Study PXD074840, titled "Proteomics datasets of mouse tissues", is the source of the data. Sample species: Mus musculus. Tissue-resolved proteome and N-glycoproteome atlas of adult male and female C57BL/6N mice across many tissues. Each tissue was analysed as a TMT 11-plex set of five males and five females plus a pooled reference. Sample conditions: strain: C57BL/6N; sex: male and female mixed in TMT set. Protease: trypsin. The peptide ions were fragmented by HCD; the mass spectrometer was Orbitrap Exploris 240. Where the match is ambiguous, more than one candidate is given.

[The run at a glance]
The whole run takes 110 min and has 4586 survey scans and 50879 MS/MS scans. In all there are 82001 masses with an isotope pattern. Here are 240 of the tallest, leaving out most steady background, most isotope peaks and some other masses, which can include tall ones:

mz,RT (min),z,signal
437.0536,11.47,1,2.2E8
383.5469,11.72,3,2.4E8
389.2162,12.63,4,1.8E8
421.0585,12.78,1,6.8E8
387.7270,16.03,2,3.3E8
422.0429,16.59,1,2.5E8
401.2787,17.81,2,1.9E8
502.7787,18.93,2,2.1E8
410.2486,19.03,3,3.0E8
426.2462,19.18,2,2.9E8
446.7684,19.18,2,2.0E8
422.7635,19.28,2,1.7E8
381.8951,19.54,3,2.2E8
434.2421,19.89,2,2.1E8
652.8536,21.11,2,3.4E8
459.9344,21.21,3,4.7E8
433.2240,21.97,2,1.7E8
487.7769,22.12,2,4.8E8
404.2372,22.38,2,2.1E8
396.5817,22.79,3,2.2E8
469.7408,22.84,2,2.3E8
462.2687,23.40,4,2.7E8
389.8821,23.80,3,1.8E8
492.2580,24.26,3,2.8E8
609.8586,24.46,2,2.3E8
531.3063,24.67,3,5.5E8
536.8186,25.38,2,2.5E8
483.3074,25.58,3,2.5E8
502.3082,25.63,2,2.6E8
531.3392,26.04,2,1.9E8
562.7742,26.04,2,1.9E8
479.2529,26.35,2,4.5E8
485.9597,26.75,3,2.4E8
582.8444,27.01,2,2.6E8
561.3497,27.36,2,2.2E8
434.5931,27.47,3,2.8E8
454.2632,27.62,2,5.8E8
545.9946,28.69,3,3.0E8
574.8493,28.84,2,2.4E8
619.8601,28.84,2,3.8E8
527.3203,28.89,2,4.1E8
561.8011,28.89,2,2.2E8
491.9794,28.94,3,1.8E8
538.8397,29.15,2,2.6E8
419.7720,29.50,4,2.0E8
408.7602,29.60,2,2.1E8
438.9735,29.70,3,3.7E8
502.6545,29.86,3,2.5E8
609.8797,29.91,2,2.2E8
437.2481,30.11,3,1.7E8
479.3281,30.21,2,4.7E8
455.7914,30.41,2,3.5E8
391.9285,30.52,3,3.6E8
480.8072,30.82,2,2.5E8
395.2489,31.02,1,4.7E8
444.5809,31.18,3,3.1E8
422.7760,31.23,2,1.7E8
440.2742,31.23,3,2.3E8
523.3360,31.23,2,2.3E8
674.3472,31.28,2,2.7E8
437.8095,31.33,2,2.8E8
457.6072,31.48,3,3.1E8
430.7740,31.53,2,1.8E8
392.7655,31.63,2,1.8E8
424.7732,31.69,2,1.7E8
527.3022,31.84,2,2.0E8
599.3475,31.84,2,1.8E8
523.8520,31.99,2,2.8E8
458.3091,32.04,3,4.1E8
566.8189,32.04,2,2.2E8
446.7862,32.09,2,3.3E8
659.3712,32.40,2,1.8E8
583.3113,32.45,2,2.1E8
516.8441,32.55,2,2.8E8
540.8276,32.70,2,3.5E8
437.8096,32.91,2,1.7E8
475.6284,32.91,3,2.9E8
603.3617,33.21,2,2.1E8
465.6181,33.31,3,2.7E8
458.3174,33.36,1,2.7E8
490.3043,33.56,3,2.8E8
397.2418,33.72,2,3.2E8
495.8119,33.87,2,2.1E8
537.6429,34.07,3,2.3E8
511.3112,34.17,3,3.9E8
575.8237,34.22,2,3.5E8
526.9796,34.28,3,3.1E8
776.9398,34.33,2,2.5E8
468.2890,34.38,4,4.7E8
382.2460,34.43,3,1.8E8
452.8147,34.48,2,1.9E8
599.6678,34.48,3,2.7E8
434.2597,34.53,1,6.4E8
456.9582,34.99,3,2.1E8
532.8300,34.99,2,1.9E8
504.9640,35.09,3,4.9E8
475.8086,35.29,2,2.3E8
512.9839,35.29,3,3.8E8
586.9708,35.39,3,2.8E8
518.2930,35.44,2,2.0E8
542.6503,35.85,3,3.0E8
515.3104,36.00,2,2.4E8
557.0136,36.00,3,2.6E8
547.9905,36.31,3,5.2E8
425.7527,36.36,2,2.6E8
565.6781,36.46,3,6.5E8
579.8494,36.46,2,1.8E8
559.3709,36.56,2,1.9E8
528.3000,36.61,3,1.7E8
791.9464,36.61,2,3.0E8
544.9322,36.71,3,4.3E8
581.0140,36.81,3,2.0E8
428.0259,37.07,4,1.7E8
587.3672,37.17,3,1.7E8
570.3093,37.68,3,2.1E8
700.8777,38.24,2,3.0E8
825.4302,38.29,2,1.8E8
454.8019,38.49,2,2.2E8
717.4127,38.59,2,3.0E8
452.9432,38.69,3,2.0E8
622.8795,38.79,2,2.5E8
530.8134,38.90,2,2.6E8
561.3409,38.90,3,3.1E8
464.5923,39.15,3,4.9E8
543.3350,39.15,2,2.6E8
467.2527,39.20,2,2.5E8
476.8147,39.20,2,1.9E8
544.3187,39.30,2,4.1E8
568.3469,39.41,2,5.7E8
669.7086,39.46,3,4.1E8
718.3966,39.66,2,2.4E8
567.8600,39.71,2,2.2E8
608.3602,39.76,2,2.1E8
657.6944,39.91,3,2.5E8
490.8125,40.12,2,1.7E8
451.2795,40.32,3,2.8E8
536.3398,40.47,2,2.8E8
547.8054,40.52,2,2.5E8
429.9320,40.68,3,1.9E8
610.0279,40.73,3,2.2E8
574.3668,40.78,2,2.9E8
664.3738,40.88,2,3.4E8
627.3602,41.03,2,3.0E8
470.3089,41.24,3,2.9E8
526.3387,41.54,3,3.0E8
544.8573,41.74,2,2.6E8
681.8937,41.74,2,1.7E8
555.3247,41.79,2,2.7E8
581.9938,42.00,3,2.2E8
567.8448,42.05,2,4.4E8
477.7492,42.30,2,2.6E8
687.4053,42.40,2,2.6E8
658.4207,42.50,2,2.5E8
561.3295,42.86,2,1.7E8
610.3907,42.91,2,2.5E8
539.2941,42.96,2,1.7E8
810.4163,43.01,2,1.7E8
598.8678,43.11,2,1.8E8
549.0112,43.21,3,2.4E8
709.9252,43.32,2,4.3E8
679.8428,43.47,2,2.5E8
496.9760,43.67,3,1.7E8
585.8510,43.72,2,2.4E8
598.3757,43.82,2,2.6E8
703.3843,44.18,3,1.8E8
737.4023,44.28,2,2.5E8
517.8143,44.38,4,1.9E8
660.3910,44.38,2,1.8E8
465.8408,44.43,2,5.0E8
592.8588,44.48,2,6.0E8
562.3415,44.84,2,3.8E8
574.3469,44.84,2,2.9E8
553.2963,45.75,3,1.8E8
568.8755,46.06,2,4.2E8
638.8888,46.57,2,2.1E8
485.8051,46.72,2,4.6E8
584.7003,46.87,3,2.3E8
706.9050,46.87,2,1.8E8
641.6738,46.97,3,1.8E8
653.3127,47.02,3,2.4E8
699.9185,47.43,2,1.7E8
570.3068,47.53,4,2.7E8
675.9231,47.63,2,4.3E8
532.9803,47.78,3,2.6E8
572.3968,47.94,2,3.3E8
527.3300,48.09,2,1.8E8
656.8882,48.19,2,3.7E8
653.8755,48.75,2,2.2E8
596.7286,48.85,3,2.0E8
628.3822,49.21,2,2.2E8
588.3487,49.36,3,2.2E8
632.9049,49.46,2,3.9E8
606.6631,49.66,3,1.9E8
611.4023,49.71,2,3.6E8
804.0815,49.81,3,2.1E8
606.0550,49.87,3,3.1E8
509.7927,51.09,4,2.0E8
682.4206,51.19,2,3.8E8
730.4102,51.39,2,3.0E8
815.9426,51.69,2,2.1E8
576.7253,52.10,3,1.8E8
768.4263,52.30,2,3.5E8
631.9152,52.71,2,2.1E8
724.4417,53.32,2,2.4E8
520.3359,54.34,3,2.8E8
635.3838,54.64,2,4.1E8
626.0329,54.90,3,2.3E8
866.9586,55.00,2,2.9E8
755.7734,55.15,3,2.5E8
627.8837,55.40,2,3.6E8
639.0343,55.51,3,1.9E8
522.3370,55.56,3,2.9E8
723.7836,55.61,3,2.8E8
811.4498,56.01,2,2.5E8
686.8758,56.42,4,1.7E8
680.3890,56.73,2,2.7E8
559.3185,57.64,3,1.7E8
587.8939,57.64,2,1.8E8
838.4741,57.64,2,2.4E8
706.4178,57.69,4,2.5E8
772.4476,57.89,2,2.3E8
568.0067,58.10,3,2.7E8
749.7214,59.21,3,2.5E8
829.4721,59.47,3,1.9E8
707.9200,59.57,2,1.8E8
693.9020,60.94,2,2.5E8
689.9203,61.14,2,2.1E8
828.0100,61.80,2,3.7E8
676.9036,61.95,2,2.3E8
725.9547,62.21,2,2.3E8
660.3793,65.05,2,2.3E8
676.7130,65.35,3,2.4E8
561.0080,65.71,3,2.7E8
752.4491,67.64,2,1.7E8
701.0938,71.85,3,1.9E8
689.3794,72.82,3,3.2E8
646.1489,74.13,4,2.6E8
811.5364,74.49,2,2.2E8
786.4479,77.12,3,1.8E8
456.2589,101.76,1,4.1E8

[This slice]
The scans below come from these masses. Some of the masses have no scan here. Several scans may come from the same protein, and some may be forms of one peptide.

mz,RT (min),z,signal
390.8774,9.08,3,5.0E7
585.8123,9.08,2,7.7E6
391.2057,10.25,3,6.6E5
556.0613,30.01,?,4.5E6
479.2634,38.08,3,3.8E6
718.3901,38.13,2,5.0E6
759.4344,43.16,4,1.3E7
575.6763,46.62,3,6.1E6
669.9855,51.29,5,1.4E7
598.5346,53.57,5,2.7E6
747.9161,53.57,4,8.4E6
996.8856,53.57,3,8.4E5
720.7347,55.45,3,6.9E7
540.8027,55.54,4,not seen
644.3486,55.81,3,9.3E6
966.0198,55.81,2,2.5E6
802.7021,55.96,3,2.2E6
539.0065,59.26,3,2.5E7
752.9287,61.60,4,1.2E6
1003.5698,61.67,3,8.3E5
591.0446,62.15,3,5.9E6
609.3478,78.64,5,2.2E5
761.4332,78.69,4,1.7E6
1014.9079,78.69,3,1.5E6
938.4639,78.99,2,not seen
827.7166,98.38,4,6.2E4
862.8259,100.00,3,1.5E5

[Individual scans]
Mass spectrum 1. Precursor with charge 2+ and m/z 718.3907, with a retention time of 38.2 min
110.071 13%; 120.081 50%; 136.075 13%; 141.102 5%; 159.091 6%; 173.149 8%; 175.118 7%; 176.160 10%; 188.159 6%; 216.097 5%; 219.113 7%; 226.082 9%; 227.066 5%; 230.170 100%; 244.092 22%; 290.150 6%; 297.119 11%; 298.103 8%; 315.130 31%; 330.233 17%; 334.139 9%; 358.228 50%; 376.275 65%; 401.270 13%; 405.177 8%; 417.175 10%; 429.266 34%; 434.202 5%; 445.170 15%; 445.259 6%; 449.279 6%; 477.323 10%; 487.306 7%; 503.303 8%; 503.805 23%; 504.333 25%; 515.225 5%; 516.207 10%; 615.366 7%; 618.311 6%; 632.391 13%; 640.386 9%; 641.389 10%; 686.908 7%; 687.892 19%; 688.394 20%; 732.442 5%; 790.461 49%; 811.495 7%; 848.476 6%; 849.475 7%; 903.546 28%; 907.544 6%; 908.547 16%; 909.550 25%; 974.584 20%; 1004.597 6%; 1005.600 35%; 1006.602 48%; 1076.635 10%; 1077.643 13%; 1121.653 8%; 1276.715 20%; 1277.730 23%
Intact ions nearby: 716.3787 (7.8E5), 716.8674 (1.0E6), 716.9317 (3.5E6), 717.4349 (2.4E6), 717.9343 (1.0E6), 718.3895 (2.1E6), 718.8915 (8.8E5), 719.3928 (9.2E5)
Proposed peptide: QDAFALASQQK(+229.16)
Assignment confidence: near certain
From: 3-ketoacyl-CoA thiolase B, peroxisomal (Acaa1b, Q8VCH0)
Fragment matches: 376.275: y1, 504.333: y2, 632.391: y3, 790.461: y5, 903.546: y6, 974.584: y7, 1121.653: y8, 244.092: b2, 315.130: b3, 487.306: y2-17, 615.366: y3-17, 226.082: b2-18, 227.066: b2-17, 297.119: b3-18, 298.103: b3-17, 445.170: b4-17, 515.225: b5-18, 516.207: b5-17, 216.097: a2, 290.150: internal-AFA, 334.139: internal-DAF, 405.177: internal-DAFA, 120.081: immonium F, 230.170: intact tag

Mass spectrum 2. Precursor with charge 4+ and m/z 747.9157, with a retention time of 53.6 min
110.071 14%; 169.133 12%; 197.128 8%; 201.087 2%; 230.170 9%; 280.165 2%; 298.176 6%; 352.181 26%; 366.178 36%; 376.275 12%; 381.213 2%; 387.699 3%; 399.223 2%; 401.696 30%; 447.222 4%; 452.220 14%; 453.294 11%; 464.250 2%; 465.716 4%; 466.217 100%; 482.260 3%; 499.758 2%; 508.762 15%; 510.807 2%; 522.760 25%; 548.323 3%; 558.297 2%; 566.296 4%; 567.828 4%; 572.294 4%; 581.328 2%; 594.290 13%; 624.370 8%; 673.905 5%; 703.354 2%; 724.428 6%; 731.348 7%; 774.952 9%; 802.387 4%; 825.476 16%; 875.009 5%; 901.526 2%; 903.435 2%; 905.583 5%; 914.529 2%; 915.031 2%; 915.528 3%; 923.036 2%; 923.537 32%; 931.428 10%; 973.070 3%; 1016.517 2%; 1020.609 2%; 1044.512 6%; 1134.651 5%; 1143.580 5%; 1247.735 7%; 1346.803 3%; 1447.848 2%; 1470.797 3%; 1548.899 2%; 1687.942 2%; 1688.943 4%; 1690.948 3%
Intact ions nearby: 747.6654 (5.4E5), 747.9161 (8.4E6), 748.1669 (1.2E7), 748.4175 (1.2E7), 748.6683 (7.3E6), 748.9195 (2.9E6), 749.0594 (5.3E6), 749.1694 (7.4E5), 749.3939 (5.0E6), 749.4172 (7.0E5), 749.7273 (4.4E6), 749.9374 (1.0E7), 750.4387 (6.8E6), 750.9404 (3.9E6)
Proposed peptide: (+229.16)-GC(+57.02)FHAEIVPVTTTVLNDK(+229.16)GDK(+229.16)
Assignment confidence: near certain
From: 3-ketoacyl-CoA thiolase B, peroxisomal (Acaa1b, Q8VCH0)
Fragment matches: 376.275: y1, 548.323: y3, 905.583: y4, 453.294: y4^2, 1020.609: y5, 510.807: y5^2, 1134.651: y6, 567.828: y6^2, 1247.735: y7, 624.370: y7^2, 1346.803: y8, 673.905: y8^2, 1447.848: y9, 724.428: y9^2, 1548.899: y10, 774.952: y10^2, 825.476: y11^2, 875.009: y12^2, 923.537: y13^2, 973.070: y14^2, 447.222: b2, 594.290: b3, 731.348: b4, 366.178: b4^2, 802.387: b5, 401.696: b5^2, 931.428: b6, 466.217: b6^2, 1044.512: b7, 522.760: b7^2, 1143.580: b8, 572.294: b8^2, 914.529: y13-18^2, 915.031: y13-17^2, 566.296: a3, 703.354: a4, 903.435: a6, 1016.517: a7, 169.133: internal-VP-28, 197.128: internal-VP, 201.087: internal-AE, 280.165: internal-PVT-18, 298.176: internal-PVT, 399.223: internal-PVTT, 110.071: immonium H, 230.170: intact tag, 915.528: y13-17^2 13C

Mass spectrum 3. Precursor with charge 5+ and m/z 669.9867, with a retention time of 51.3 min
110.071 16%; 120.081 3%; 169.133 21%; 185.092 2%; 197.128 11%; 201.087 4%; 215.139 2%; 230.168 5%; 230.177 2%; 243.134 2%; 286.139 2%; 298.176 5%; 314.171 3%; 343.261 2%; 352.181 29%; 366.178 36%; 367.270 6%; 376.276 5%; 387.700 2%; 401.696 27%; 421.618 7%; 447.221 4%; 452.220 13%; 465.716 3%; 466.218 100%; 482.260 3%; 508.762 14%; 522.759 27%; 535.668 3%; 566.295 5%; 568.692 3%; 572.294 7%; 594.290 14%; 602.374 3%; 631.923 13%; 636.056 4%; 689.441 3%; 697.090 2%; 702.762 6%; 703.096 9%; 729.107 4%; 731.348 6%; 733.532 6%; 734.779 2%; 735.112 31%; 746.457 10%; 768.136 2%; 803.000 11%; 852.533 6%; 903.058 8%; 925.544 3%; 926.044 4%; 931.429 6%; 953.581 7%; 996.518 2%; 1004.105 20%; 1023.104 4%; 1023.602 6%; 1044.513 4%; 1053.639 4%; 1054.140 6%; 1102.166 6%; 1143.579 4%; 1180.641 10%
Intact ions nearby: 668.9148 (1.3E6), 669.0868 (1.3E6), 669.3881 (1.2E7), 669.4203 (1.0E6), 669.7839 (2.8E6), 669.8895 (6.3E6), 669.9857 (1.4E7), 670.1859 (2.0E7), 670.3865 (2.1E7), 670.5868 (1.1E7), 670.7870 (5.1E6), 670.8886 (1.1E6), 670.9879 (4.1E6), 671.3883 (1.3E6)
Against scan 2, this peptide measures about 357.26 Da heavier. Shared peaks include that scan's b5^2, b6, b6^2, b7, b7^2, b8, b8^2 and y1. Shifted by that mass, divided by the ion's charge: scan 2's y4^2 to 631.923 (y5^2 here), y5^2 to 689.441 (y6^2 here), y6^2 to 746.457 (y7^2 here), y7^2 to 803.000 (y8^2 here), y8^2 to 852.533 (y9^2 here).
Proposed peptide: (+229.16)-GC(+57.02)FHAEIVPVTTTVLNDK(+229.16)GDK(+229.16)K(+229.16)
Assignment confidence: near certain
From: 3-ketoacyl-CoA thiolase B, peroxisomal (Acaa1b, Q8VCH0)
Fragment matches: 376.276: y1, 733.532: y2, 367.270: y2^2, 631.923: y5^2, 421.618: y5^3, 689.441: y6^2, 746.457: y7^2, 803.000: y8^2, 535.668: y8^3, 852.533: y9^2, 568.692: y9^3, 903.058: y10^2, 602.374: y10^3, 953.581: y11^2, 636.056: y11^3, 1004.105: y12^2, 1053.639: y13^2, 702.762: y13^3, 1102.166: y14^2, 735.112: y14^3, 768.136: y15^3, 447.221: b2, 594.290: b3, 731.348: b4, 366.178: b4^2, 401.696: b5^2, 931.429: b6, 466.218: b6^2, 1044.513: b7, 522.759: b7^2, 1143.579: b8, 572.294: b8^2, 566.295: a3, 169.133: internal-VP-28, 197.128: internal-VP, 201.087: internal-AE, 215.139: internal-EI-28, 243.134: internal-EI, 298.176: internal-PVT, 314.171: internal-AEI, 110.071: immonium H, 120.081: immonium F, 230.168: intact tag, 703.096: y13^3 13C, 1054.140: y13^2 13C

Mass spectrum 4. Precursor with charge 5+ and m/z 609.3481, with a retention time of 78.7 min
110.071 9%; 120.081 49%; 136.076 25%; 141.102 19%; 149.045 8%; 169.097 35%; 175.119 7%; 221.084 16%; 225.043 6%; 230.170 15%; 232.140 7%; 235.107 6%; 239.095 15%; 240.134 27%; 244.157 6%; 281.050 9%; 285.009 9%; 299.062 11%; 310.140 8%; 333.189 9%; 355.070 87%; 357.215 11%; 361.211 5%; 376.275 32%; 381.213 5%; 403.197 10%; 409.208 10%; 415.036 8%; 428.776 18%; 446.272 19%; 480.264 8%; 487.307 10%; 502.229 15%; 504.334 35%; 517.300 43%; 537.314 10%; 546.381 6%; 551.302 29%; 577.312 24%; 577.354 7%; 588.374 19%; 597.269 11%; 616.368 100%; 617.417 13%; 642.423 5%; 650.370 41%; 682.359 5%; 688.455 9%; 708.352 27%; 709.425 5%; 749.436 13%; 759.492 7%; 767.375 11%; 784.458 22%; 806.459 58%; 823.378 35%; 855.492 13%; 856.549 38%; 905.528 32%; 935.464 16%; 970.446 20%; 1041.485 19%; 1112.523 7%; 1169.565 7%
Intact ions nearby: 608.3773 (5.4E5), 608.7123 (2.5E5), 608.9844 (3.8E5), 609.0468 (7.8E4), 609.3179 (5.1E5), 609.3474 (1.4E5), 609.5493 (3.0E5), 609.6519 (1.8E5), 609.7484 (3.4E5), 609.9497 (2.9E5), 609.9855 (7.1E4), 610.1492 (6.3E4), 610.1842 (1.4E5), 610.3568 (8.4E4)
Proposed peptide: (+229.16)-SYAVVGVPPDVMGIGPAYAIPAALQK(+229.16)
Assignment confidence: very likely
From: 3-ketoacyl-CoA thiolase B, peroxisomal (Acaa1b, Q8VCH0) (or a close relative)
Fragment matches: 376.275: y1, 504.334: y2, 617.417: y3, 688.455: y4, 759.492: y5, 856.549: y6, 428.776: y6^2, 480.264: b2, 551.302: b3, 650.370: b4, 749.436: b5, 806.459: b6, 905.528: b7, 487.307: y2-17, 244.157: y2-17^2, 240.134: internal-PAA, 310.140: internal-PPD, 403.197: internal-PAYA, 409.208: internal-VPPD, 597.269: internal-PPDVMG, 136.076: immonium Y, 230.170: intact tag

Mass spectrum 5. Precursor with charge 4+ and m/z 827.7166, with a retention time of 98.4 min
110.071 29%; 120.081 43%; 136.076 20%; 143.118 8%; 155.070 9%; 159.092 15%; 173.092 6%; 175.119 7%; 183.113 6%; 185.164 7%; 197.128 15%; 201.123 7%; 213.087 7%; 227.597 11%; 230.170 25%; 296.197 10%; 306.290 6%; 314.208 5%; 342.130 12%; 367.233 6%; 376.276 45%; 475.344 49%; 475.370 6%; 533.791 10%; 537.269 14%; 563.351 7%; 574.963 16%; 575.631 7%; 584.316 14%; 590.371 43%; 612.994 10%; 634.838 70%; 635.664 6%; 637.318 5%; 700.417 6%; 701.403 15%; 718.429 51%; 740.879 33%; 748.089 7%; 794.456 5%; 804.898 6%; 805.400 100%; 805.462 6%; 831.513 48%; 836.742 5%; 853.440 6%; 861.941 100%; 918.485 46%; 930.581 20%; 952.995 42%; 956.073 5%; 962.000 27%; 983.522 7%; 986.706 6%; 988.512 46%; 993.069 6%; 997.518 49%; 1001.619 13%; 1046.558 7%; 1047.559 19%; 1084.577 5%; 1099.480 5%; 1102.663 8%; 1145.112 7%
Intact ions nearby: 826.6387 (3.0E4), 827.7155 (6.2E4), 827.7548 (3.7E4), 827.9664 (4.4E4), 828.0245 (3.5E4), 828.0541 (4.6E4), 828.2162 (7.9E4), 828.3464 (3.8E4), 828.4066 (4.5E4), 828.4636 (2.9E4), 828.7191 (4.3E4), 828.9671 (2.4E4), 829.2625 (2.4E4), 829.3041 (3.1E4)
Proposed peptide: (+229.16)-GC(+57.02)FK(+229.16)DTTPDELLSAVLTAVLQDVK(+229.16)
Assignment confidence: near certain
From: 3-ketoacyl-CoA thiolase B, peroxisomal (Acaa1b, Q8VCH0)
Fragment matches: 376.276: y1, 475.344: y2, 590.371: y3, 718.429: y4, 831.513: y5, 930.581: y6, 1001.619: y7, 1102.663: y8, 533.791: b5^2, 584.316: b6^2, 634.838: b7^2, 740.879: b9^2, 805.400: b10^2, 861.941: b11^2, 918.485: b12^2, 962.000: b13^2, 997.518: b14^2, 700.417: y4-18, 701.403: y4-17, 952.995: b13-18^2, 988.512: b14-18^2, 1145.112: b17-18^2, 173.092: internal-TA, 183.113: internal-LS-18, 201.123: internal-LS, 213.087: internal-PD, 296.197: internal-LLS-18, 314.208: internal-LLS, 342.130: internal-PDE, 120.081: immonium F, 230.170: intact tag

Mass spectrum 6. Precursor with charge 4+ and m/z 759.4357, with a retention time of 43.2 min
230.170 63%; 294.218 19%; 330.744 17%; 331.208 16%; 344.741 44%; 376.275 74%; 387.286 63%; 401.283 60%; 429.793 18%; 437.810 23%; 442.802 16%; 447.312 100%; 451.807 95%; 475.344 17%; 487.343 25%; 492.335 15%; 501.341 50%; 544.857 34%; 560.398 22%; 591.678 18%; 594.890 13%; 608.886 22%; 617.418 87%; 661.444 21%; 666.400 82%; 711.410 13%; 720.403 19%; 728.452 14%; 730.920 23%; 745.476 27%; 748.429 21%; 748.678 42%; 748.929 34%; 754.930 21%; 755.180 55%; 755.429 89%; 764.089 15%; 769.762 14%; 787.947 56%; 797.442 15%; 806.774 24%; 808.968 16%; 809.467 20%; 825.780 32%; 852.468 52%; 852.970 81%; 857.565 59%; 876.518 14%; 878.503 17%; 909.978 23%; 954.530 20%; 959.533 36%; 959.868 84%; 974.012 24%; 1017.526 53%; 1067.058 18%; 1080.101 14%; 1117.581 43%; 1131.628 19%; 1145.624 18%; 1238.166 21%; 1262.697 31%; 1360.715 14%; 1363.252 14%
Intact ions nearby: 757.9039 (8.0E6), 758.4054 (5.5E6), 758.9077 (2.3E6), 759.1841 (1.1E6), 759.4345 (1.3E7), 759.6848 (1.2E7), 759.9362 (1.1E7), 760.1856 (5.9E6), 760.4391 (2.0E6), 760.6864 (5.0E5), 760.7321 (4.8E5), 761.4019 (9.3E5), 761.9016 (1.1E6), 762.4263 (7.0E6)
Proposed peptide: (+229.16)-K(+229.16)TITVSQDEGVRPSTTMQGLAK(+229.16)
Assignment confidence: near certain
From: 3-ketoacyl-CoA thiolase B, peroxisomal (Acaa1b, Q8VCH0) (or a close relative)
Fragment matches: 376.275: y1, 447.312: y2, 560.398: y3, 617.418: y4, 745.476: y5, 876.518: y6, 1262.697: y10, 787.947: y13^2, 852.468: y14^2, 909.978: y15^2, 974.012: y16^2, 1017.526: y17^2, 1067.058: y18^2, 1117.581: y19^2, 294.218: b1^2, 344.741: b2^2, 401.283: b3^2, 451.807: b4^2, 501.341: b5^2, 544.857: b6^2, 608.886: b7^2, 666.400: b8^2, 730.920: b9^2, 808.968: b11^2, 591.678: b12^3, 1080.101: b16^2, 720.403: b16^3, 1145.624: b17^2, 764.089: b17^3, 806.774: b18^3, 1238.166: b19^2, 825.780: b19^3, 728.452: y5-17, 442.802: b4-18^2, 492.335: b5-18^2, 878.503: b12-17^2, 754.930: p-18^4, 755.180: p-17^4, 230.170: intact tag, 755.429: p-17^4 13C, 809.467: b11^2 13C, 852.970: y14^2 13C

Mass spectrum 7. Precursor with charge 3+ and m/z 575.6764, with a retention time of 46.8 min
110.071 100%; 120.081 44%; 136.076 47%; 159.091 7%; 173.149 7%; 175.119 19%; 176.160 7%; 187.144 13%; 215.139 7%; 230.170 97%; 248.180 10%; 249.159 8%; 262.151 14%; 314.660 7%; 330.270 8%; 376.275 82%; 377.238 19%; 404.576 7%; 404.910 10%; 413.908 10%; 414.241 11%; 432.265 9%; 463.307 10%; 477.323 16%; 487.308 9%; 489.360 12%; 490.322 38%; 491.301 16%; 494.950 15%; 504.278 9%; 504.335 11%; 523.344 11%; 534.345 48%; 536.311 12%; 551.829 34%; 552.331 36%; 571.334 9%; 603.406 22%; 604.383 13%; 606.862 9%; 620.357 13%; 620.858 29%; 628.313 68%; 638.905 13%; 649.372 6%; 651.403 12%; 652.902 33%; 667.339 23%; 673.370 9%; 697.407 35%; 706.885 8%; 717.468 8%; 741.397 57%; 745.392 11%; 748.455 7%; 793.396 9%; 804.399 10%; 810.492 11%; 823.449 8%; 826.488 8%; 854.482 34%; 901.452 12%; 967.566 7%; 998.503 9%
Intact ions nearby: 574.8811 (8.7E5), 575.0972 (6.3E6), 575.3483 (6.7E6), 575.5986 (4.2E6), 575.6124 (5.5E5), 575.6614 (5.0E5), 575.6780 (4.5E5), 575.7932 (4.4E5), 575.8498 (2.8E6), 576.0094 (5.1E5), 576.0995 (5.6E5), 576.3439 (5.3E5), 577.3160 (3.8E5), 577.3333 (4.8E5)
Proposed peptide: not identified

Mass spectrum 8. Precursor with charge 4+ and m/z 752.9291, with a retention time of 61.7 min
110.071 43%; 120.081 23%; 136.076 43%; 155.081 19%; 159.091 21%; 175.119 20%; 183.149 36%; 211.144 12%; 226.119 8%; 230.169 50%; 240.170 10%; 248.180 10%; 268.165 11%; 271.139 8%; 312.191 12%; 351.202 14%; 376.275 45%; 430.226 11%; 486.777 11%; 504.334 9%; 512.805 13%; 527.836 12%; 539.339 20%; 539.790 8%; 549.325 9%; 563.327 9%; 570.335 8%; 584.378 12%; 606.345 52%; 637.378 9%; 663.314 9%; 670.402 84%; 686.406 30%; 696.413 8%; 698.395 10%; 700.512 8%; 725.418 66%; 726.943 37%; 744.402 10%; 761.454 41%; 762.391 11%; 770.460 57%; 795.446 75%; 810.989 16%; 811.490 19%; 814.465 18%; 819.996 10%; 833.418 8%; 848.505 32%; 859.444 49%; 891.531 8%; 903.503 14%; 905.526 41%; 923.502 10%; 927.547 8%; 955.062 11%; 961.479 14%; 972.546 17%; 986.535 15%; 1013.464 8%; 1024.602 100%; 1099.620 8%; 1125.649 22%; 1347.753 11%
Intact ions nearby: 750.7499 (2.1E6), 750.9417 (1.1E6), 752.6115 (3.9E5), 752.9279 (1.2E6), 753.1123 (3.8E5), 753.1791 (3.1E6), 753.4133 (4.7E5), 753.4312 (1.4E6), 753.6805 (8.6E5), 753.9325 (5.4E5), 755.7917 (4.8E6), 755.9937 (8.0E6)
Proposed peptide: (+229.16)-LK(+229.16)PEQLGDISVGNVLQPGAGAIM(+15.99)AR
Assignment confidence: near certain
From: 3-ketoacyl-CoA thiolase B, peroxisomal (Acaa1b, Q8VCH0)
Fragment matches: 175.119: y1, 762.391: y8, 859.444: y9, 430.226: y9^2, 700.512: b2, 527.836: b5^2, 584.378: b6^2, 670.402: b8^2, 726.943: b9^2, 770.460: b10^2, 819.996: b11^2, 848.505: b12^2, 905.526: b13^2, 955.062: b14^2, 570.335: y6-64, 698.395: y8-64, 795.446: y9-64, 923.502: y10-64, 761.454: b10-18^2, 810.989: b11-18^2, 226.119: internal-PGA, 271.139: internal-VGN, 230.169: intact tag, 811.490: b11-18^2 13C

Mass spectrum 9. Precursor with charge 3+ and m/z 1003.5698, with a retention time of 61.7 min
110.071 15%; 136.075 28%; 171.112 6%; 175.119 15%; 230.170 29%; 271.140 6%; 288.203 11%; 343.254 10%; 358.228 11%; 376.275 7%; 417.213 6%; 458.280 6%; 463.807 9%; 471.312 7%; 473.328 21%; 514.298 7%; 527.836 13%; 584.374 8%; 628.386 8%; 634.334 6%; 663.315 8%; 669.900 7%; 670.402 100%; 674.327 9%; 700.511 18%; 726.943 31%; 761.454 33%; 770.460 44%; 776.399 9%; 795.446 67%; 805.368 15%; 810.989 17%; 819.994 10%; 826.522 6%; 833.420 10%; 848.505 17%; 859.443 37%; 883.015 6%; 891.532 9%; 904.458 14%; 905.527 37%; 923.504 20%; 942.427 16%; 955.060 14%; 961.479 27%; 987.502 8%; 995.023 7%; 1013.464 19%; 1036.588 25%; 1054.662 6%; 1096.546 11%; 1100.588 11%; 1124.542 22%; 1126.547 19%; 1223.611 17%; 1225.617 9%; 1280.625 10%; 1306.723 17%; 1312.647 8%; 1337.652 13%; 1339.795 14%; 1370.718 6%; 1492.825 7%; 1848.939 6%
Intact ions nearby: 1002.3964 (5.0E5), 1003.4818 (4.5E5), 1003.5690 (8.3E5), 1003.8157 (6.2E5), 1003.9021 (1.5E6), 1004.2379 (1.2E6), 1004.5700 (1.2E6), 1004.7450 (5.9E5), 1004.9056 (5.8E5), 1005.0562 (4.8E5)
The same neutral mass as scan 8, in a different charge state and at about the same time. The peaks in common include scan 8's b9^2, b10^2, b11^2, b12^2, b13^2, b14^2, y1 and y9.
Proposed peptide: (+229.16)-LK(+229.16)PEQLGDISVGNVLQPGAGAIM(+15.99)AR
Assignment confidence: near certain
From: 3-ketoacyl-CoA thiolase B, peroxisomal (Acaa1b, Q8VCH0)
Fragment matches: 175.119: y1, 634.334: y6, 859.443: y9, 987.502: y10, 1100.588: y11, 1370.718: y14, 343.254: b1, 700.511: b2, 463.807: b4^2, 1054.662: b5, 527.836: b5^2, 584.374: b6^2, 1339.795: b8, 670.402: b8^2, 726.943: b9^2, 770.460: b10^2, 819.994: b11^2, 848.505: b12^2, 905.527: b13^2, 955.060: b14^2, 795.446: y9-64, 923.504: y10-64, 1036.588: y11-64, 1306.723: y14-64, 1492.825: y16-64, 761.454: b10-18^2, 810.989: b11-18^2, 171.112: internal-LG, 271.140: internal-VGN, 230.170: intact tag

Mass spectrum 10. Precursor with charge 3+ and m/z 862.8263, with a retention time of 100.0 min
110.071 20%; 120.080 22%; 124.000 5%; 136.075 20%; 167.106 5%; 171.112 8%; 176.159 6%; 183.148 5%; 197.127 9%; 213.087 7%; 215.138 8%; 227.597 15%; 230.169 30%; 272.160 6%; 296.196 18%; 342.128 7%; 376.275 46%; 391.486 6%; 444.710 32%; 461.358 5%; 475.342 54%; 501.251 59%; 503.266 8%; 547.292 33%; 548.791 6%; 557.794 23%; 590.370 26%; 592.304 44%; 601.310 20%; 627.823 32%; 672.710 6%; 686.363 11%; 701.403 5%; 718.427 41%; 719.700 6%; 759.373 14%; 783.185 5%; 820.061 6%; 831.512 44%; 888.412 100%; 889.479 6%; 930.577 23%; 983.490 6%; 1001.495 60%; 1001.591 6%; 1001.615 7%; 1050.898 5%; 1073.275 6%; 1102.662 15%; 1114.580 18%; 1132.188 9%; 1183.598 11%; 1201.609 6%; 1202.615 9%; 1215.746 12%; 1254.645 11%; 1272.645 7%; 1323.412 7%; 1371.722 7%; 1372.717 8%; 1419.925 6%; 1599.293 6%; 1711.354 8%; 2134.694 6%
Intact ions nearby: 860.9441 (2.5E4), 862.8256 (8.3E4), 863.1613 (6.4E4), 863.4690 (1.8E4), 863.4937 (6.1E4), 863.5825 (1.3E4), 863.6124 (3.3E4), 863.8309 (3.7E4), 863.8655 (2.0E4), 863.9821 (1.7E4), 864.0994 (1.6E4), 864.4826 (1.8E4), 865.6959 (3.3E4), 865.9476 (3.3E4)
Relative to scan 5, this peptide measures about 721.38 Da lighter. Recurring here: that scan's y1, y2, y3, y4, y5, y6, y7 and y8.
Proposed peptide: (+229.16)-DTTPDELLSAVLTAVLQDVK(+229.16)
Assignment confidence: near certain
From: 3-ketoacyl-CoA thiolase B, peroxisomal (Acaa1b, Q8VCH0)
Fragment matches: 376.275: y1, 475.342: y2, 590.370: y3, 718.427: y4, 831.512: y5, 930.577: y6, 1001.615: y7, 1102.662: y8, 1215.746: y9, 547.292: b3, 759.373: b5, 888.412: b6, 1001.495: b7, 1114.580: b8, 1201.609: b9, 1272.645: b10, 1371.722: b11, 701.403: y4-17, 983.490: b7-18, 1183.598: b9-18, 1254.645: b10-18, 171.112: internal-AV, 197.127: internal-LT-18, 213.087: internal-PD, 215.138: internal-LT, 272.160: internal-LSA, 342.128: internal-PDE, 230.169: intact tag, 1202.615: b9 13C, 1372.717: b11 13C

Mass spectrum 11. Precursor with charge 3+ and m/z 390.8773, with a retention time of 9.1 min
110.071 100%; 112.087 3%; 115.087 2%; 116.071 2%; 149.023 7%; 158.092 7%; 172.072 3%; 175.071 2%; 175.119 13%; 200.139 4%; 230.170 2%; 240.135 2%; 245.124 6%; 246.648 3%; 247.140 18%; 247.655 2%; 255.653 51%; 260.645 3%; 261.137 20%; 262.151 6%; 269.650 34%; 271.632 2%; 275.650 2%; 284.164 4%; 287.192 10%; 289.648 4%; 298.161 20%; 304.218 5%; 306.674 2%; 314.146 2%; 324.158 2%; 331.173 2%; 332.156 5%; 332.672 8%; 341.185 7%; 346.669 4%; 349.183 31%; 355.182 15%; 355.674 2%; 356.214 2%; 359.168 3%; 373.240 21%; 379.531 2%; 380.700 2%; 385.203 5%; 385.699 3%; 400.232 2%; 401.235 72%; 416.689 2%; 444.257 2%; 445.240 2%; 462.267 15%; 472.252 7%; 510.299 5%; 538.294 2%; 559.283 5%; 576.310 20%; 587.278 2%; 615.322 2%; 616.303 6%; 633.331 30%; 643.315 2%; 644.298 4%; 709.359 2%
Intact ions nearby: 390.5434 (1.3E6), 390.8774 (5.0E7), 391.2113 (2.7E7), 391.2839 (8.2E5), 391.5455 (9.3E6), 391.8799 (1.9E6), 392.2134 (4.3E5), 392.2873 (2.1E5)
Proposed peptide: (+229.16)-GNHGNISSR
Assignment confidence: near certain
From: 3-ketoacyl-CoA thiolase B, peroxisomal (Acaa1b, Q8VCH0)
Fragment matches: 175.119: y1, 262.151: y2, 349.183: y3, 462.267: y4, 576.310: y5, 633.331: y6, 385.699: y7^2, 287.192: b1, 401.235: b2, 538.294: b3, 269.650: b3^2, 298.161: b4^2, 709.359: b5, 355.182: b5^2, 158.092: y1-17, 245.124: y2-17, 331.173: y3-18, 332.156: y3-17, 444.257: y4-18, 445.240: y4-17, 559.283: y5-17, 615.322: y6-18, 616.303: y6-17, 260.645: b3-18^2, 261.137: b3-17^2, 289.648: b4-17^2, 346.669: b5-17^2, 373.240: a2, 510.299: a3, 385.203: p-17^3, 172.072: internal-GN, 175.071: internal-SS, 110.071: immonium H, 112.087: immonium R-17, 230.170: intact tag

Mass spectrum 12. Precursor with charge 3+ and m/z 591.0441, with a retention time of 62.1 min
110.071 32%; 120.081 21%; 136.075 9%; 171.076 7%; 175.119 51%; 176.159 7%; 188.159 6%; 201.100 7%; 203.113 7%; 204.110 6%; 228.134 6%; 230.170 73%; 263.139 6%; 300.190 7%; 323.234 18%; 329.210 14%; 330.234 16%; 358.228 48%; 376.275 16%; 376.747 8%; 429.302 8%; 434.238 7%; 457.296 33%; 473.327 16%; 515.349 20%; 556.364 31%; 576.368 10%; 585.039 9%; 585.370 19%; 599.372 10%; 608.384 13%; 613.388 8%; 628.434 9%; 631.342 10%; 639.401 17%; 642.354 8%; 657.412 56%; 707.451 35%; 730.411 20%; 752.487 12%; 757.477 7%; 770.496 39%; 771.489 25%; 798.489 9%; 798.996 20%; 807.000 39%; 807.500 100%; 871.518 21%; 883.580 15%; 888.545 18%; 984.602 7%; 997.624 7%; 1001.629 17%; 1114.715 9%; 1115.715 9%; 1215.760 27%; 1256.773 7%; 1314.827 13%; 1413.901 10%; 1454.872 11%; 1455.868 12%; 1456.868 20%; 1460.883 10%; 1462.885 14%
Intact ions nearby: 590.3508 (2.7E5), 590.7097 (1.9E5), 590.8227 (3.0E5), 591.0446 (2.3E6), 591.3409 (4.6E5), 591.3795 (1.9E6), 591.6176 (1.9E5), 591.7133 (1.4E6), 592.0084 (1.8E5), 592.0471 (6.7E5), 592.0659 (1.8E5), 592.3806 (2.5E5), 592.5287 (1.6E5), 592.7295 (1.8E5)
Proposed peptide: (+229.16)-QVVTLLNELK(+229.16)R
Assignment confidence: near certain
From: 3-ketoacyl-CoA thiolase B, peroxisomal (Acaa1b, Q8VCH0) (or a close relative)
Fragment matches: 175.119: y1, 323.234: y3^2, 888.545: y5, 1001.629: y6, 1114.715: y7, 1215.760: y8, 608.384: y8^2, 1314.827: y9, 1413.901: y10, 707.451: y10^2, 358.228: b1, 457.296: b2, 556.364: b3, 657.412: b4, 770.496: b5, 883.580: b6, 997.624: b7, 515.349: y2-17, 628.434: y3-17, 757.477: y4-17, 871.518: y5-17, 984.602: y6-17, 639.401: b4-18, 752.487: b5-18, 330.234: a1, 429.302: a2, 585.039: p-18^3, 585.370: p-17^3, 228.134: internal-LN, 300.190: internal-VVT, 230.170: intact tag, 1115.715: y7 13C

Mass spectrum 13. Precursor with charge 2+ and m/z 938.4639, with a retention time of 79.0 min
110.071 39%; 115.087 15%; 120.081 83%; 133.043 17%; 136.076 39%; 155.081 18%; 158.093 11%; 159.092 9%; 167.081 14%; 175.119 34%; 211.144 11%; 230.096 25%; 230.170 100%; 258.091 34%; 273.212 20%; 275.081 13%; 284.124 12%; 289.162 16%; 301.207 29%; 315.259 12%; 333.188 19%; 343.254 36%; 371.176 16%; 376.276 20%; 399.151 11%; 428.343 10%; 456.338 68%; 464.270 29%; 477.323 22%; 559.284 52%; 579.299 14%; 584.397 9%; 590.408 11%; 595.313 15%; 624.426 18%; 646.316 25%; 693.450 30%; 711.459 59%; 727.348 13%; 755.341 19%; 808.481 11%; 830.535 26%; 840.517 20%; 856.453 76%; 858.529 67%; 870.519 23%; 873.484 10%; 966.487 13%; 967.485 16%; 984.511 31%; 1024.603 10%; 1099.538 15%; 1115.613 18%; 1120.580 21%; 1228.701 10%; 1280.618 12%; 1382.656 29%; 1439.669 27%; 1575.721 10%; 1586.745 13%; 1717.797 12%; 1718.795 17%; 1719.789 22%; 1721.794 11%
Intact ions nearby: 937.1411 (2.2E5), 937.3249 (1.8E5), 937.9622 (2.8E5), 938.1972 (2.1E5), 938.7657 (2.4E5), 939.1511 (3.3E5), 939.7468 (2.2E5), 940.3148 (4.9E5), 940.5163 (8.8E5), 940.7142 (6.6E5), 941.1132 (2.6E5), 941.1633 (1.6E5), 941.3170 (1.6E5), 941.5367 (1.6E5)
Proposed peptide: (+229.16)-AYMC(+57.02)PLMTFIEGGR via the M+1 peak
Assignment confidence: likely
From: SEC24 homolog C, COPII coat complex component (Sec24c, G3X972), if the peptide is right
Fragment matches: 175.119: y1, 289.162: y3, 1120.580: y10, 1280.618: y11, 301.207: b1, 464.270: b2, 595.313: b3, 755.341: b4, 158.093: y1-17, 273.212: a1, 727.348: a4, 371.176: internal-C(+57.02)PL, 120.081: immonium F, 133.043: immonium C(cam), 136.076: immonium Y, 230.170: intact tag

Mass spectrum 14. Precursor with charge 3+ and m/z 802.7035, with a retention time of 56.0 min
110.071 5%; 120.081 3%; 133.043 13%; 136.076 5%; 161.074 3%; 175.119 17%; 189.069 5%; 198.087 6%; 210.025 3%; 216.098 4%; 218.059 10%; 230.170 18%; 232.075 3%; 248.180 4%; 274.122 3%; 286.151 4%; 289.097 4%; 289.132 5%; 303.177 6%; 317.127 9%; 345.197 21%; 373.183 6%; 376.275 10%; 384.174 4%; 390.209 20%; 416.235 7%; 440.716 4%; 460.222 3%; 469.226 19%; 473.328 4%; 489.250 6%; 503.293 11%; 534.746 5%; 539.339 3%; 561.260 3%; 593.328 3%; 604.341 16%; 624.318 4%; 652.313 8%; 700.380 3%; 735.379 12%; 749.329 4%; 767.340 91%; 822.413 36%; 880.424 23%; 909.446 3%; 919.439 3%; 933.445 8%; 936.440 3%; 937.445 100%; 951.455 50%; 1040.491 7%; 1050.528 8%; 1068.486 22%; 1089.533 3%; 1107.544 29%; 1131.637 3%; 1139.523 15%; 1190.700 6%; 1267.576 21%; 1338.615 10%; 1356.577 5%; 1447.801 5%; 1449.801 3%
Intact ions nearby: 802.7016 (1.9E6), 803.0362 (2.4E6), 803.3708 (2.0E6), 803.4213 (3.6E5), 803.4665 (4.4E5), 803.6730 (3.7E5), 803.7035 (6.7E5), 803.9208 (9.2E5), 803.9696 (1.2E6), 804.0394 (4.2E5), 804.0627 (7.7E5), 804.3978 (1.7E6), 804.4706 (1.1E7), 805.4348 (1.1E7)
Proposed peptide: (+229.16)-N(+0.98)GSYDIGMAC(+57.02)GVESMTLSQR
Assignment confidence: near certain
From: 3-ketoacyl-CoA thiolase B, peroxisomal (Acaa1b, Q8VCH0)
Fragment matches: 175.119: y1, 303.177: y2, 390.209: y3, 503.293: y4, 604.341: y5, 735.379: y6, 822.413: y7, 951.455: y8, 1050.528: y9, 1107.544: y10, 1267.576: y11, 1338.615: y12, 345.197: b1, 489.250: b3, 652.313: b4, 767.340: b5, 880.424: b6, 937.445: b7, 1068.486: b8, 1139.523: b9, 1356.577: b11, 286.151: y2-17, 373.183: y3-17, 933.445: y8-18, 1089.533: y10-18, 749.329: b5-18, 919.439: b7-18, 624.318: a4, 909.446: a7, 1040.491: a8, 161.074: internal-GM-28, 189.069: internal-GM, 198.087: internal-SQ-18, 216.098: internal-SQ, 218.059: internal-C(+57.02)G, 232.075: internal-AC(+57.02), 289.097: internal-AC(+57.02)G, 317.127: internal-C(+57.02)GV, 133.043: immonium C(cam), 136.076: immonium Y, 230.170: intact tag

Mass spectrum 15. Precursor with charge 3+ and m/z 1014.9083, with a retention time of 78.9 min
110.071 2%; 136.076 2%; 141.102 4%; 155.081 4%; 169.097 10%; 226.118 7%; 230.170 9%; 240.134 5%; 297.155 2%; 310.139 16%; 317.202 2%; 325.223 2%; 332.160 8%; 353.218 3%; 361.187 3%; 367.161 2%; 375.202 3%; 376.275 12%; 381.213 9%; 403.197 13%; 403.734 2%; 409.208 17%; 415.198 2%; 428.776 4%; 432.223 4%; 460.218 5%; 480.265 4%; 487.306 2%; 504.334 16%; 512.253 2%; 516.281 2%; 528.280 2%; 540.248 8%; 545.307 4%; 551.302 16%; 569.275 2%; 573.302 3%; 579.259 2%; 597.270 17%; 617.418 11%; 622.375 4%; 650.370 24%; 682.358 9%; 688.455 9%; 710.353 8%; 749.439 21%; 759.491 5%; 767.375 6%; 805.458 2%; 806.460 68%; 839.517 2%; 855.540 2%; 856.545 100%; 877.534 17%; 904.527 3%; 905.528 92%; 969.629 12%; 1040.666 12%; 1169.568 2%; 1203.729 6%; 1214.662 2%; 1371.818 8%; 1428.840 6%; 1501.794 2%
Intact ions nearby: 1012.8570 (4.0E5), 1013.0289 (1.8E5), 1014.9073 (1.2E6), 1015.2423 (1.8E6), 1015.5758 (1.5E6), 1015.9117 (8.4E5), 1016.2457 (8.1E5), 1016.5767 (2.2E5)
The same neutral mass as scan 4, in a different charge state and at about the same time. Recurring here: that scan's b7, y1, y2, y3, y4, y5, y6 and y6^2.
Proposed peptide: (+229.16)-SYAVVGVPPDVMGIGPAYAIPAALQK(+229.16)
Assignment confidence: near certain
From: 3-ketoacyl-CoA thiolase B, peroxisomal (Acaa1b, Q8VCH0) (or a close relative)
Fragment matches: 376.275: y1, 504.334: y2, 617.418: y3, 688.455: y4, 759.491: y5, 856.545: y6, 428.776: y6^2, 969.629: y7, 1040.666: y8, 1203.729: y9, 1371.818: y11, 1428.840: y12, 317.202: b1, 480.265: b2, 551.302: b3, 650.370: b4, 749.439: b5, 806.460: b6, 905.528: b7, 1214.662: b10, 1501.794: b13, 487.306: y2-17, 839.517: y6-17, 622.375: a4, 877.534: a7, 141.102: internal-PA-28, 155.081: internal-GP, 169.097: internal-PA, 226.118: internal-GPA, 240.134: internal-PAA, 310.139: internal-PPD, 332.160: internal-PAY, 353.218: internal-VGVP, 403.197: internal-PAYA, 409.208: internal-VPPD, 516.281: internal-PAYAI, 540.248: internal-PPDVM, 597.270: internal-PPDVMG, 136.076: immonium Y, 230.170: intact tag

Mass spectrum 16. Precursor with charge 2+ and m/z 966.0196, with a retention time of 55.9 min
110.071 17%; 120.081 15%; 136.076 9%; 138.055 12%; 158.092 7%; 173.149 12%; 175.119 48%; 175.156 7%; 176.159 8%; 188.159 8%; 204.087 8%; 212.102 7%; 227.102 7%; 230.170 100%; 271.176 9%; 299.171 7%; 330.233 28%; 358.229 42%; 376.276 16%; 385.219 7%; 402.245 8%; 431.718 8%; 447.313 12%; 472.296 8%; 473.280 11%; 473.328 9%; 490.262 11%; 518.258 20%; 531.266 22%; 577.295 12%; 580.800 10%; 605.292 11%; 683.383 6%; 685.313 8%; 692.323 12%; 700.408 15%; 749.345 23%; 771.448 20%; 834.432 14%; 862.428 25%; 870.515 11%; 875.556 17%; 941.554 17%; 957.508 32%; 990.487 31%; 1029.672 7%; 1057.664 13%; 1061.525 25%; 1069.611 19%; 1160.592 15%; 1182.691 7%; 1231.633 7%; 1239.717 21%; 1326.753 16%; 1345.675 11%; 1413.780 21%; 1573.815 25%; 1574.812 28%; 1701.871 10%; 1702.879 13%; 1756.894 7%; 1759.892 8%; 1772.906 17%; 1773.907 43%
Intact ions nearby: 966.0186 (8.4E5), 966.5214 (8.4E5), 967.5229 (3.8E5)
Proposed peptide: (+229.16)-QC(+57.02)SSGLQAVANIAGGIR
Assignment confidence: near certain
From: 3-ketoacyl-CoA thiolase B, peroxisomal (Acaa1b, Q8VCH0) (or a close relative)
Fragment matches: 175.119: y1, 402.245: y4, 473.280: y5, 700.408: y7, 771.448: y8, 870.515: y9, 941.554: y10, 1069.611: y11, 1182.691: y12, 1239.717: y13, 1326.753: y14, 1413.780: y15, 1573.815: y16, 358.229: b1, 518.258: b2, 605.292: b3, 692.323: b4, 749.345: b5, 862.428: b6, 990.487: b7, 1061.525: b8, 1160.592: b9, 1231.633: b10, 1345.675: b11, 158.092: y1-17, 271.176: y2-17, 385.219: y4-17, 683.383: y7-17, 330.233: a1, 490.262: a2, 577.295: a3, 834.432: a6, 957.508: p-17^2, 299.171: internal-GLQ, 230.170: intact tag, 1574.812: y16 13C

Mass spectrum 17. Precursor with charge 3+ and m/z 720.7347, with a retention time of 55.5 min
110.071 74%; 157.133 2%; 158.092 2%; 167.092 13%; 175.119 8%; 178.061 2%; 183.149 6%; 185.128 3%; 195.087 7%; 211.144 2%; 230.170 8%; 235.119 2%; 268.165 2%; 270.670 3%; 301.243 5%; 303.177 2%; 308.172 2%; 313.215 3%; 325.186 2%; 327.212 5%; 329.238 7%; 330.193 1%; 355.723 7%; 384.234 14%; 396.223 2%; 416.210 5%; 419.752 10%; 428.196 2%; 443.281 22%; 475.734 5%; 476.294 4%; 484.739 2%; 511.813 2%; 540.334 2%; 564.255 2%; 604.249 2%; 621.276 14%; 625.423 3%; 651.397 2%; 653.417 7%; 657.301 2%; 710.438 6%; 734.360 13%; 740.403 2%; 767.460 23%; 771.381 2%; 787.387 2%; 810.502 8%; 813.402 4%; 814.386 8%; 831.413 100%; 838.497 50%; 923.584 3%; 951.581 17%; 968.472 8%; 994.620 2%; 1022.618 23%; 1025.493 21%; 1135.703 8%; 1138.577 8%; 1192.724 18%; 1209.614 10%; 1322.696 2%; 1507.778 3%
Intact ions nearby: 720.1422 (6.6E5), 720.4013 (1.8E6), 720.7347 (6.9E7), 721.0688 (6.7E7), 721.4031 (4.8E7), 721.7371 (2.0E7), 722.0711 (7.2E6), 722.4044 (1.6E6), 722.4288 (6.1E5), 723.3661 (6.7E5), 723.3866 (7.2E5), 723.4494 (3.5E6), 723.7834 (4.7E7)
Proposed peptide: (+229.16)-VNPLGGAIALGHPLGC(+57.02)TGAR
Assignment confidence: near certain
From: 3-ketoacyl-CoA thiolase B, peroxisomal (Acaa1b, Q8VCH0) (or a close relative)
Fragment matches: 175.119: y1, 303.177: y3, 564.255: y5, 621.276: y6, 734.360: y7, 831.413: y8, 416.210: y8^2, 968.472: y9, 484.739: y9^2, 1025.493: y10, 1138.577: y11, 1209.614: y12, 1322.696: y13, 1507.778: y16, 329.238: b1, 443.281: b2, 540.334: b3, 653.417: b4, 710.438: b5, 767.460: b6, 838.497: b7, 951.581: b8, 1022.618: b9, 1135.703: b10, 1192.724: b11, 158.092: y1-17, 604.249: y6-17, 813.402: y8-18, 814.386: y8-17, 475.734: y9-18^2, 301.243: a1, 625.423: a4, 810.502: a7, 923.584: a8, 994.620: a9, 157.133: internal-AI-28, 167.092: internal-GH-28, 183.149: internal-PL-28, 185.128: internal-AI, 195.087: internal-GH, 211.144: internal-PL, 235.119: internal-HP, 268.165: internal-PLG, 308.172: internal-LGH, 325.186: internal-NPL, 396.223: internal-PLGGA, 428.196: internal-PLGC(+57.02), 110.071: immonium H, 230.170: intact tag

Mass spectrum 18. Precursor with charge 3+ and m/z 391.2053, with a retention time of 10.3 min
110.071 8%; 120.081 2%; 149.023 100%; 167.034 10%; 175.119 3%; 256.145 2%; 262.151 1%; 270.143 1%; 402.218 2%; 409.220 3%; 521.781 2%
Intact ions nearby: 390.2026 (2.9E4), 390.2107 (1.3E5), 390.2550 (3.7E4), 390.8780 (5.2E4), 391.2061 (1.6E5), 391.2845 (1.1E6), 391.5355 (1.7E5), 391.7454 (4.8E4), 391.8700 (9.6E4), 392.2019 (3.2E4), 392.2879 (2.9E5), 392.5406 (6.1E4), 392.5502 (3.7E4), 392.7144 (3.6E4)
Against scan 11, this peptide measures about 0.98 Da heavier. Shared peaks include scan 11's y1 and y2. Moved by the same mass, divided by the ion's charge: scan 11's b2 to 402.218, b3^2 to 270.143.
Proposed peptide: (+229.16)-GN(+0.98)HGNISSR
Assignment confidence: likely
From: 3-ketoacyl-CoA thiolase B, peroxisomal (Acaa1b, Q8VCH0), if the peptide is right
Fragment matches: 175.119: y1, 262.151: y2, 402.218: b2, 270.143: b3^2, 110.071: immonium H

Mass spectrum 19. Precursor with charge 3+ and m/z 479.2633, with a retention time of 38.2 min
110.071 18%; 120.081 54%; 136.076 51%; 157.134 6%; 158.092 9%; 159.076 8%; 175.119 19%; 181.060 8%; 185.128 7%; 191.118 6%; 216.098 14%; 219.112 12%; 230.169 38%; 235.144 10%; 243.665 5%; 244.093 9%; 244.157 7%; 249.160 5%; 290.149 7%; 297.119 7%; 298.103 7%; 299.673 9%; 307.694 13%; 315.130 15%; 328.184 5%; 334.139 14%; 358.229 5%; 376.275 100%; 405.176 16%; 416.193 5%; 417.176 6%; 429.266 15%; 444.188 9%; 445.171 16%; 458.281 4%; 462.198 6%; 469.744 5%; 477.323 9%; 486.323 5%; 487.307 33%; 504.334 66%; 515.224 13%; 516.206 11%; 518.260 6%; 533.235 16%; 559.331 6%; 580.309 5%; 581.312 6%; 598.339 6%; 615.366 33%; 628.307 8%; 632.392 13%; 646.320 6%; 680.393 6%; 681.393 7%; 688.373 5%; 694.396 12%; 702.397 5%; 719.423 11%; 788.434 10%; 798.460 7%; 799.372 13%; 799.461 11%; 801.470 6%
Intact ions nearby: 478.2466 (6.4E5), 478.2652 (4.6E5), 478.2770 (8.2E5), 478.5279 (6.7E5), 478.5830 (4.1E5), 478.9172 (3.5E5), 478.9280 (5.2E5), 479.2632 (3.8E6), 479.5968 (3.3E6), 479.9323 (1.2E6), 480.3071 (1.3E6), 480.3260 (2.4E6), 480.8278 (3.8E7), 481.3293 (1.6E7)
The same neutral mass as scan 1, at another charge and at about the same time. Recurring here: scan 1's b2, b3, y1, y2 and y3.
Proposed peptide: QDAFALASQQK(+229.16)
Assignment confidence: near certain
From: 3-ketoacyl-CoA thiolase B, peroxisomal (Acaa1b, Q8VCH0)
Fragment matches: 376.275: y1, 504.334: y2, 632.392: y3, 719.423: y4, 244.093: b2, 315.130: b3, 462.198: b4, 533.235: b5, 646.320: b6, 486.323: y2-18, 487.307: y2-17, 244.157: y2-17^2, 615.366: y3-17, 702.397: y4-17, 297.119: b3-18, 298.103: b3-17, 444.188: b4-18, 445.171: b4-17, 515.224: b5-18, 516.206: b5-17, 628.307: b6-18, 216.098: a2, 157.134: internal-AL-28, 159.076: internal-AS, 185.128: internal-AL, 191.118: internal-AF-28, 219.112: internal-AF, 290.149: internal-AFA, 334.139: internal-DAF, 405.176: internal-DAFA, 120.081: immonium F, 230.169: intact tag

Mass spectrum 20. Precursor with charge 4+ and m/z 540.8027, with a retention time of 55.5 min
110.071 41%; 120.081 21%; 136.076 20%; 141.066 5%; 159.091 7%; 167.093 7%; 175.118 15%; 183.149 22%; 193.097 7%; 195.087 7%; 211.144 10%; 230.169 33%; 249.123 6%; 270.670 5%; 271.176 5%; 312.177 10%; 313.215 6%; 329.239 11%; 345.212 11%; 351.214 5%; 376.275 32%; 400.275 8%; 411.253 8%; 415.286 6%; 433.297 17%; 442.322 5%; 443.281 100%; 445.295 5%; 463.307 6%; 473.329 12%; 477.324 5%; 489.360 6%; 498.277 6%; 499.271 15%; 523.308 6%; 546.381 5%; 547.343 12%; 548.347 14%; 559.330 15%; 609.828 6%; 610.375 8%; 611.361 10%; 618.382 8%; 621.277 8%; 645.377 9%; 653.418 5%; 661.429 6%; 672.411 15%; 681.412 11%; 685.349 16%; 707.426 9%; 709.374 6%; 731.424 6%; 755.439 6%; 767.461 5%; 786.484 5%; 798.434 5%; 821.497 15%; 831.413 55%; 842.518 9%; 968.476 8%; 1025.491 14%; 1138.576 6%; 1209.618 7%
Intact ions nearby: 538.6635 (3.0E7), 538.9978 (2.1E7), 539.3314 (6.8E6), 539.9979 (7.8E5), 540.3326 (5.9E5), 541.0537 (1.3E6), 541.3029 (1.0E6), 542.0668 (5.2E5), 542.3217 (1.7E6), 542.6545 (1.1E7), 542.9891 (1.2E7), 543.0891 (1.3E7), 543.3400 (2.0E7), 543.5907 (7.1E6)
The same neutral mass as scan 17, in a different charge state and at about the same time. Shared peaks include that scan's b6, y1, y6, y8, y9, y10, y11 and y12.
Proposed peptide: (+229.16)-VNPLGGAIALGHPLGC(+57.02)TGAR
Assignment confidence: near certain
From: 3-ketoacyl-CoA thiolase B, peroxisomal (Acaa1b, Q8VCH0) (or a close relative)
Fragment matches: 175.118: y1, 621.277: y6, 831.413: y8, 968.476: y9, 1025.491: y10, 1138.576: y11, 1209.618: y12, 329.239: b1, 443.281: b2, 653.418: b4, 767.461: b6, 523.308: b3-17, 415.286: a2, 110.071: immonium H, 230.169: intact tag

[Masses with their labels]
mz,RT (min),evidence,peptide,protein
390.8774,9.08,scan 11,(+229.16)-GNHGNISSR,Acaa1b
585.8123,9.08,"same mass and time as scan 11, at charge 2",(+229.16)-GNHGNISSR,Acaa1b
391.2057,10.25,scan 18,(+229.16)-GN(+0.98)HGNISSR (uncertain),"Acaa1b, if the peptide is right"
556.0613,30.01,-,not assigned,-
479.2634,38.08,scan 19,QDAFALASQQK(+229.16),Acaa1b
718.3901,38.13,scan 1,QDAFALASQQK(+229.16),Acaa1b
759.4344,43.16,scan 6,(+229.16)-K(+229.16)TITVSQDEGVRPSTTMQGLAK(+229.16),Acaa1b (or a close relative)
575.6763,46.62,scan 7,not assigned,-
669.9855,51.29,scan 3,(+229.16)-GC(+57.02)FHAEIVPVTTTVLNDK(+229.16)GDK(+229.16)K(+229.16),Acaa1b
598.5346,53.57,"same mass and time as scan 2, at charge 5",(+229.16)-GC(+57.02)FHAEIVPVTTTVLNDK(+229.16)GDK(+229.16),Acaa1b
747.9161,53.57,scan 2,(+229.16)-GC(+57.02)FHAEIVPVTTTVLNDK(+229.16)GDK(+229.16),Acaa1b
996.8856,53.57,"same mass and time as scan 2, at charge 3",(+229.16)-GC(+57.02)FHAEIVPVTTTVLNDK(+229.16)GDK(+229.16),Acaa1b
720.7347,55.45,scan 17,(+229.16)-VNPLGGAIALGHPLGC(+57.02)TGAR,Acaa1b (or a close relative)
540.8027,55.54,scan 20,(+229.16)-VNPLGGAIALGHPLGC(+57.02)TGAR,Acaa1b (or a close relative)
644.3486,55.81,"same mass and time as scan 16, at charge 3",(+229.16)-QC(+57.02)SSGLQAVANIAGGIR,Acaa1b (or a close relative)
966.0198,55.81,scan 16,(+229.16)-QC(+57.02)SSGLQAVANIAGGIR,Acaa1b (or a close relative)
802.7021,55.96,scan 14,(+229.16)-N(+0.98)GSYDIGMAC(+57.02)GVESMTLSQR,Acaa1b
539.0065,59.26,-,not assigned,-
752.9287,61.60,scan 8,(+229.16)-LK(+229.16)PEQLGDISVGNVLQPGAGAIM(+15.99)AR,Acaa1b
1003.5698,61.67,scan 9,(+229.16)-LK(+229.16)PEQLGDISVGNVLQPGAGAIM(+15.99)AR,Acaa1b
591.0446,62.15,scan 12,(+229.16)-QVVTLLNELK(+229.16)R,Acaa1b (or a close relative)
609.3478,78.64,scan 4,(+229.16)-SYAVVGVPPDVMGIGPAYAIPAALQK(+229.16),Acaa1b (or a close relative)
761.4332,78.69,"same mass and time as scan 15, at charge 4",(+229.16)-SYAVVGVPPDVMGIGPAYAIPAALQK(+229.16),Acaa1b (or a close relative)
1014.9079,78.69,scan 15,(+229.16)-SYAVVGVPPDVMGIGPAYAIPAALQK(+229.16),Acaa1b (or a close relative)
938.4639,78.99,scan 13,(+229.16)-AYMC(+57.02)PLMTFIEGGR via the M+1 peak (uncertain),"Sec24c, if the peptide is right"
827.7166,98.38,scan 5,(+229.16)-GC(+57.02)FK(+229.16)DTTPDELLSAVLTAVLQDVK(+229.16),Acaa1b
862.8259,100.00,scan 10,(+229.16)-DTTPDELLSAVLTAVLQDVK(+229.16),Acaa1b

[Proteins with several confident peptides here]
- Scans 1, 2, 3, 4, 5, 6, 8, 9, 10, 11, 12, 14, 15, 16, 17, 19 and 20: 13 peptides of 3-ketoacyl-CoA thiolase B, peroxisomal (Acaa1b, Q8VCH0). These scans cover residues 54-102, 122-167, 199-209, 217-259, 306-331 and 366-396 of its 424 residues. 5 of the peptides could also come from a close relative. Scan 18 may belong here too.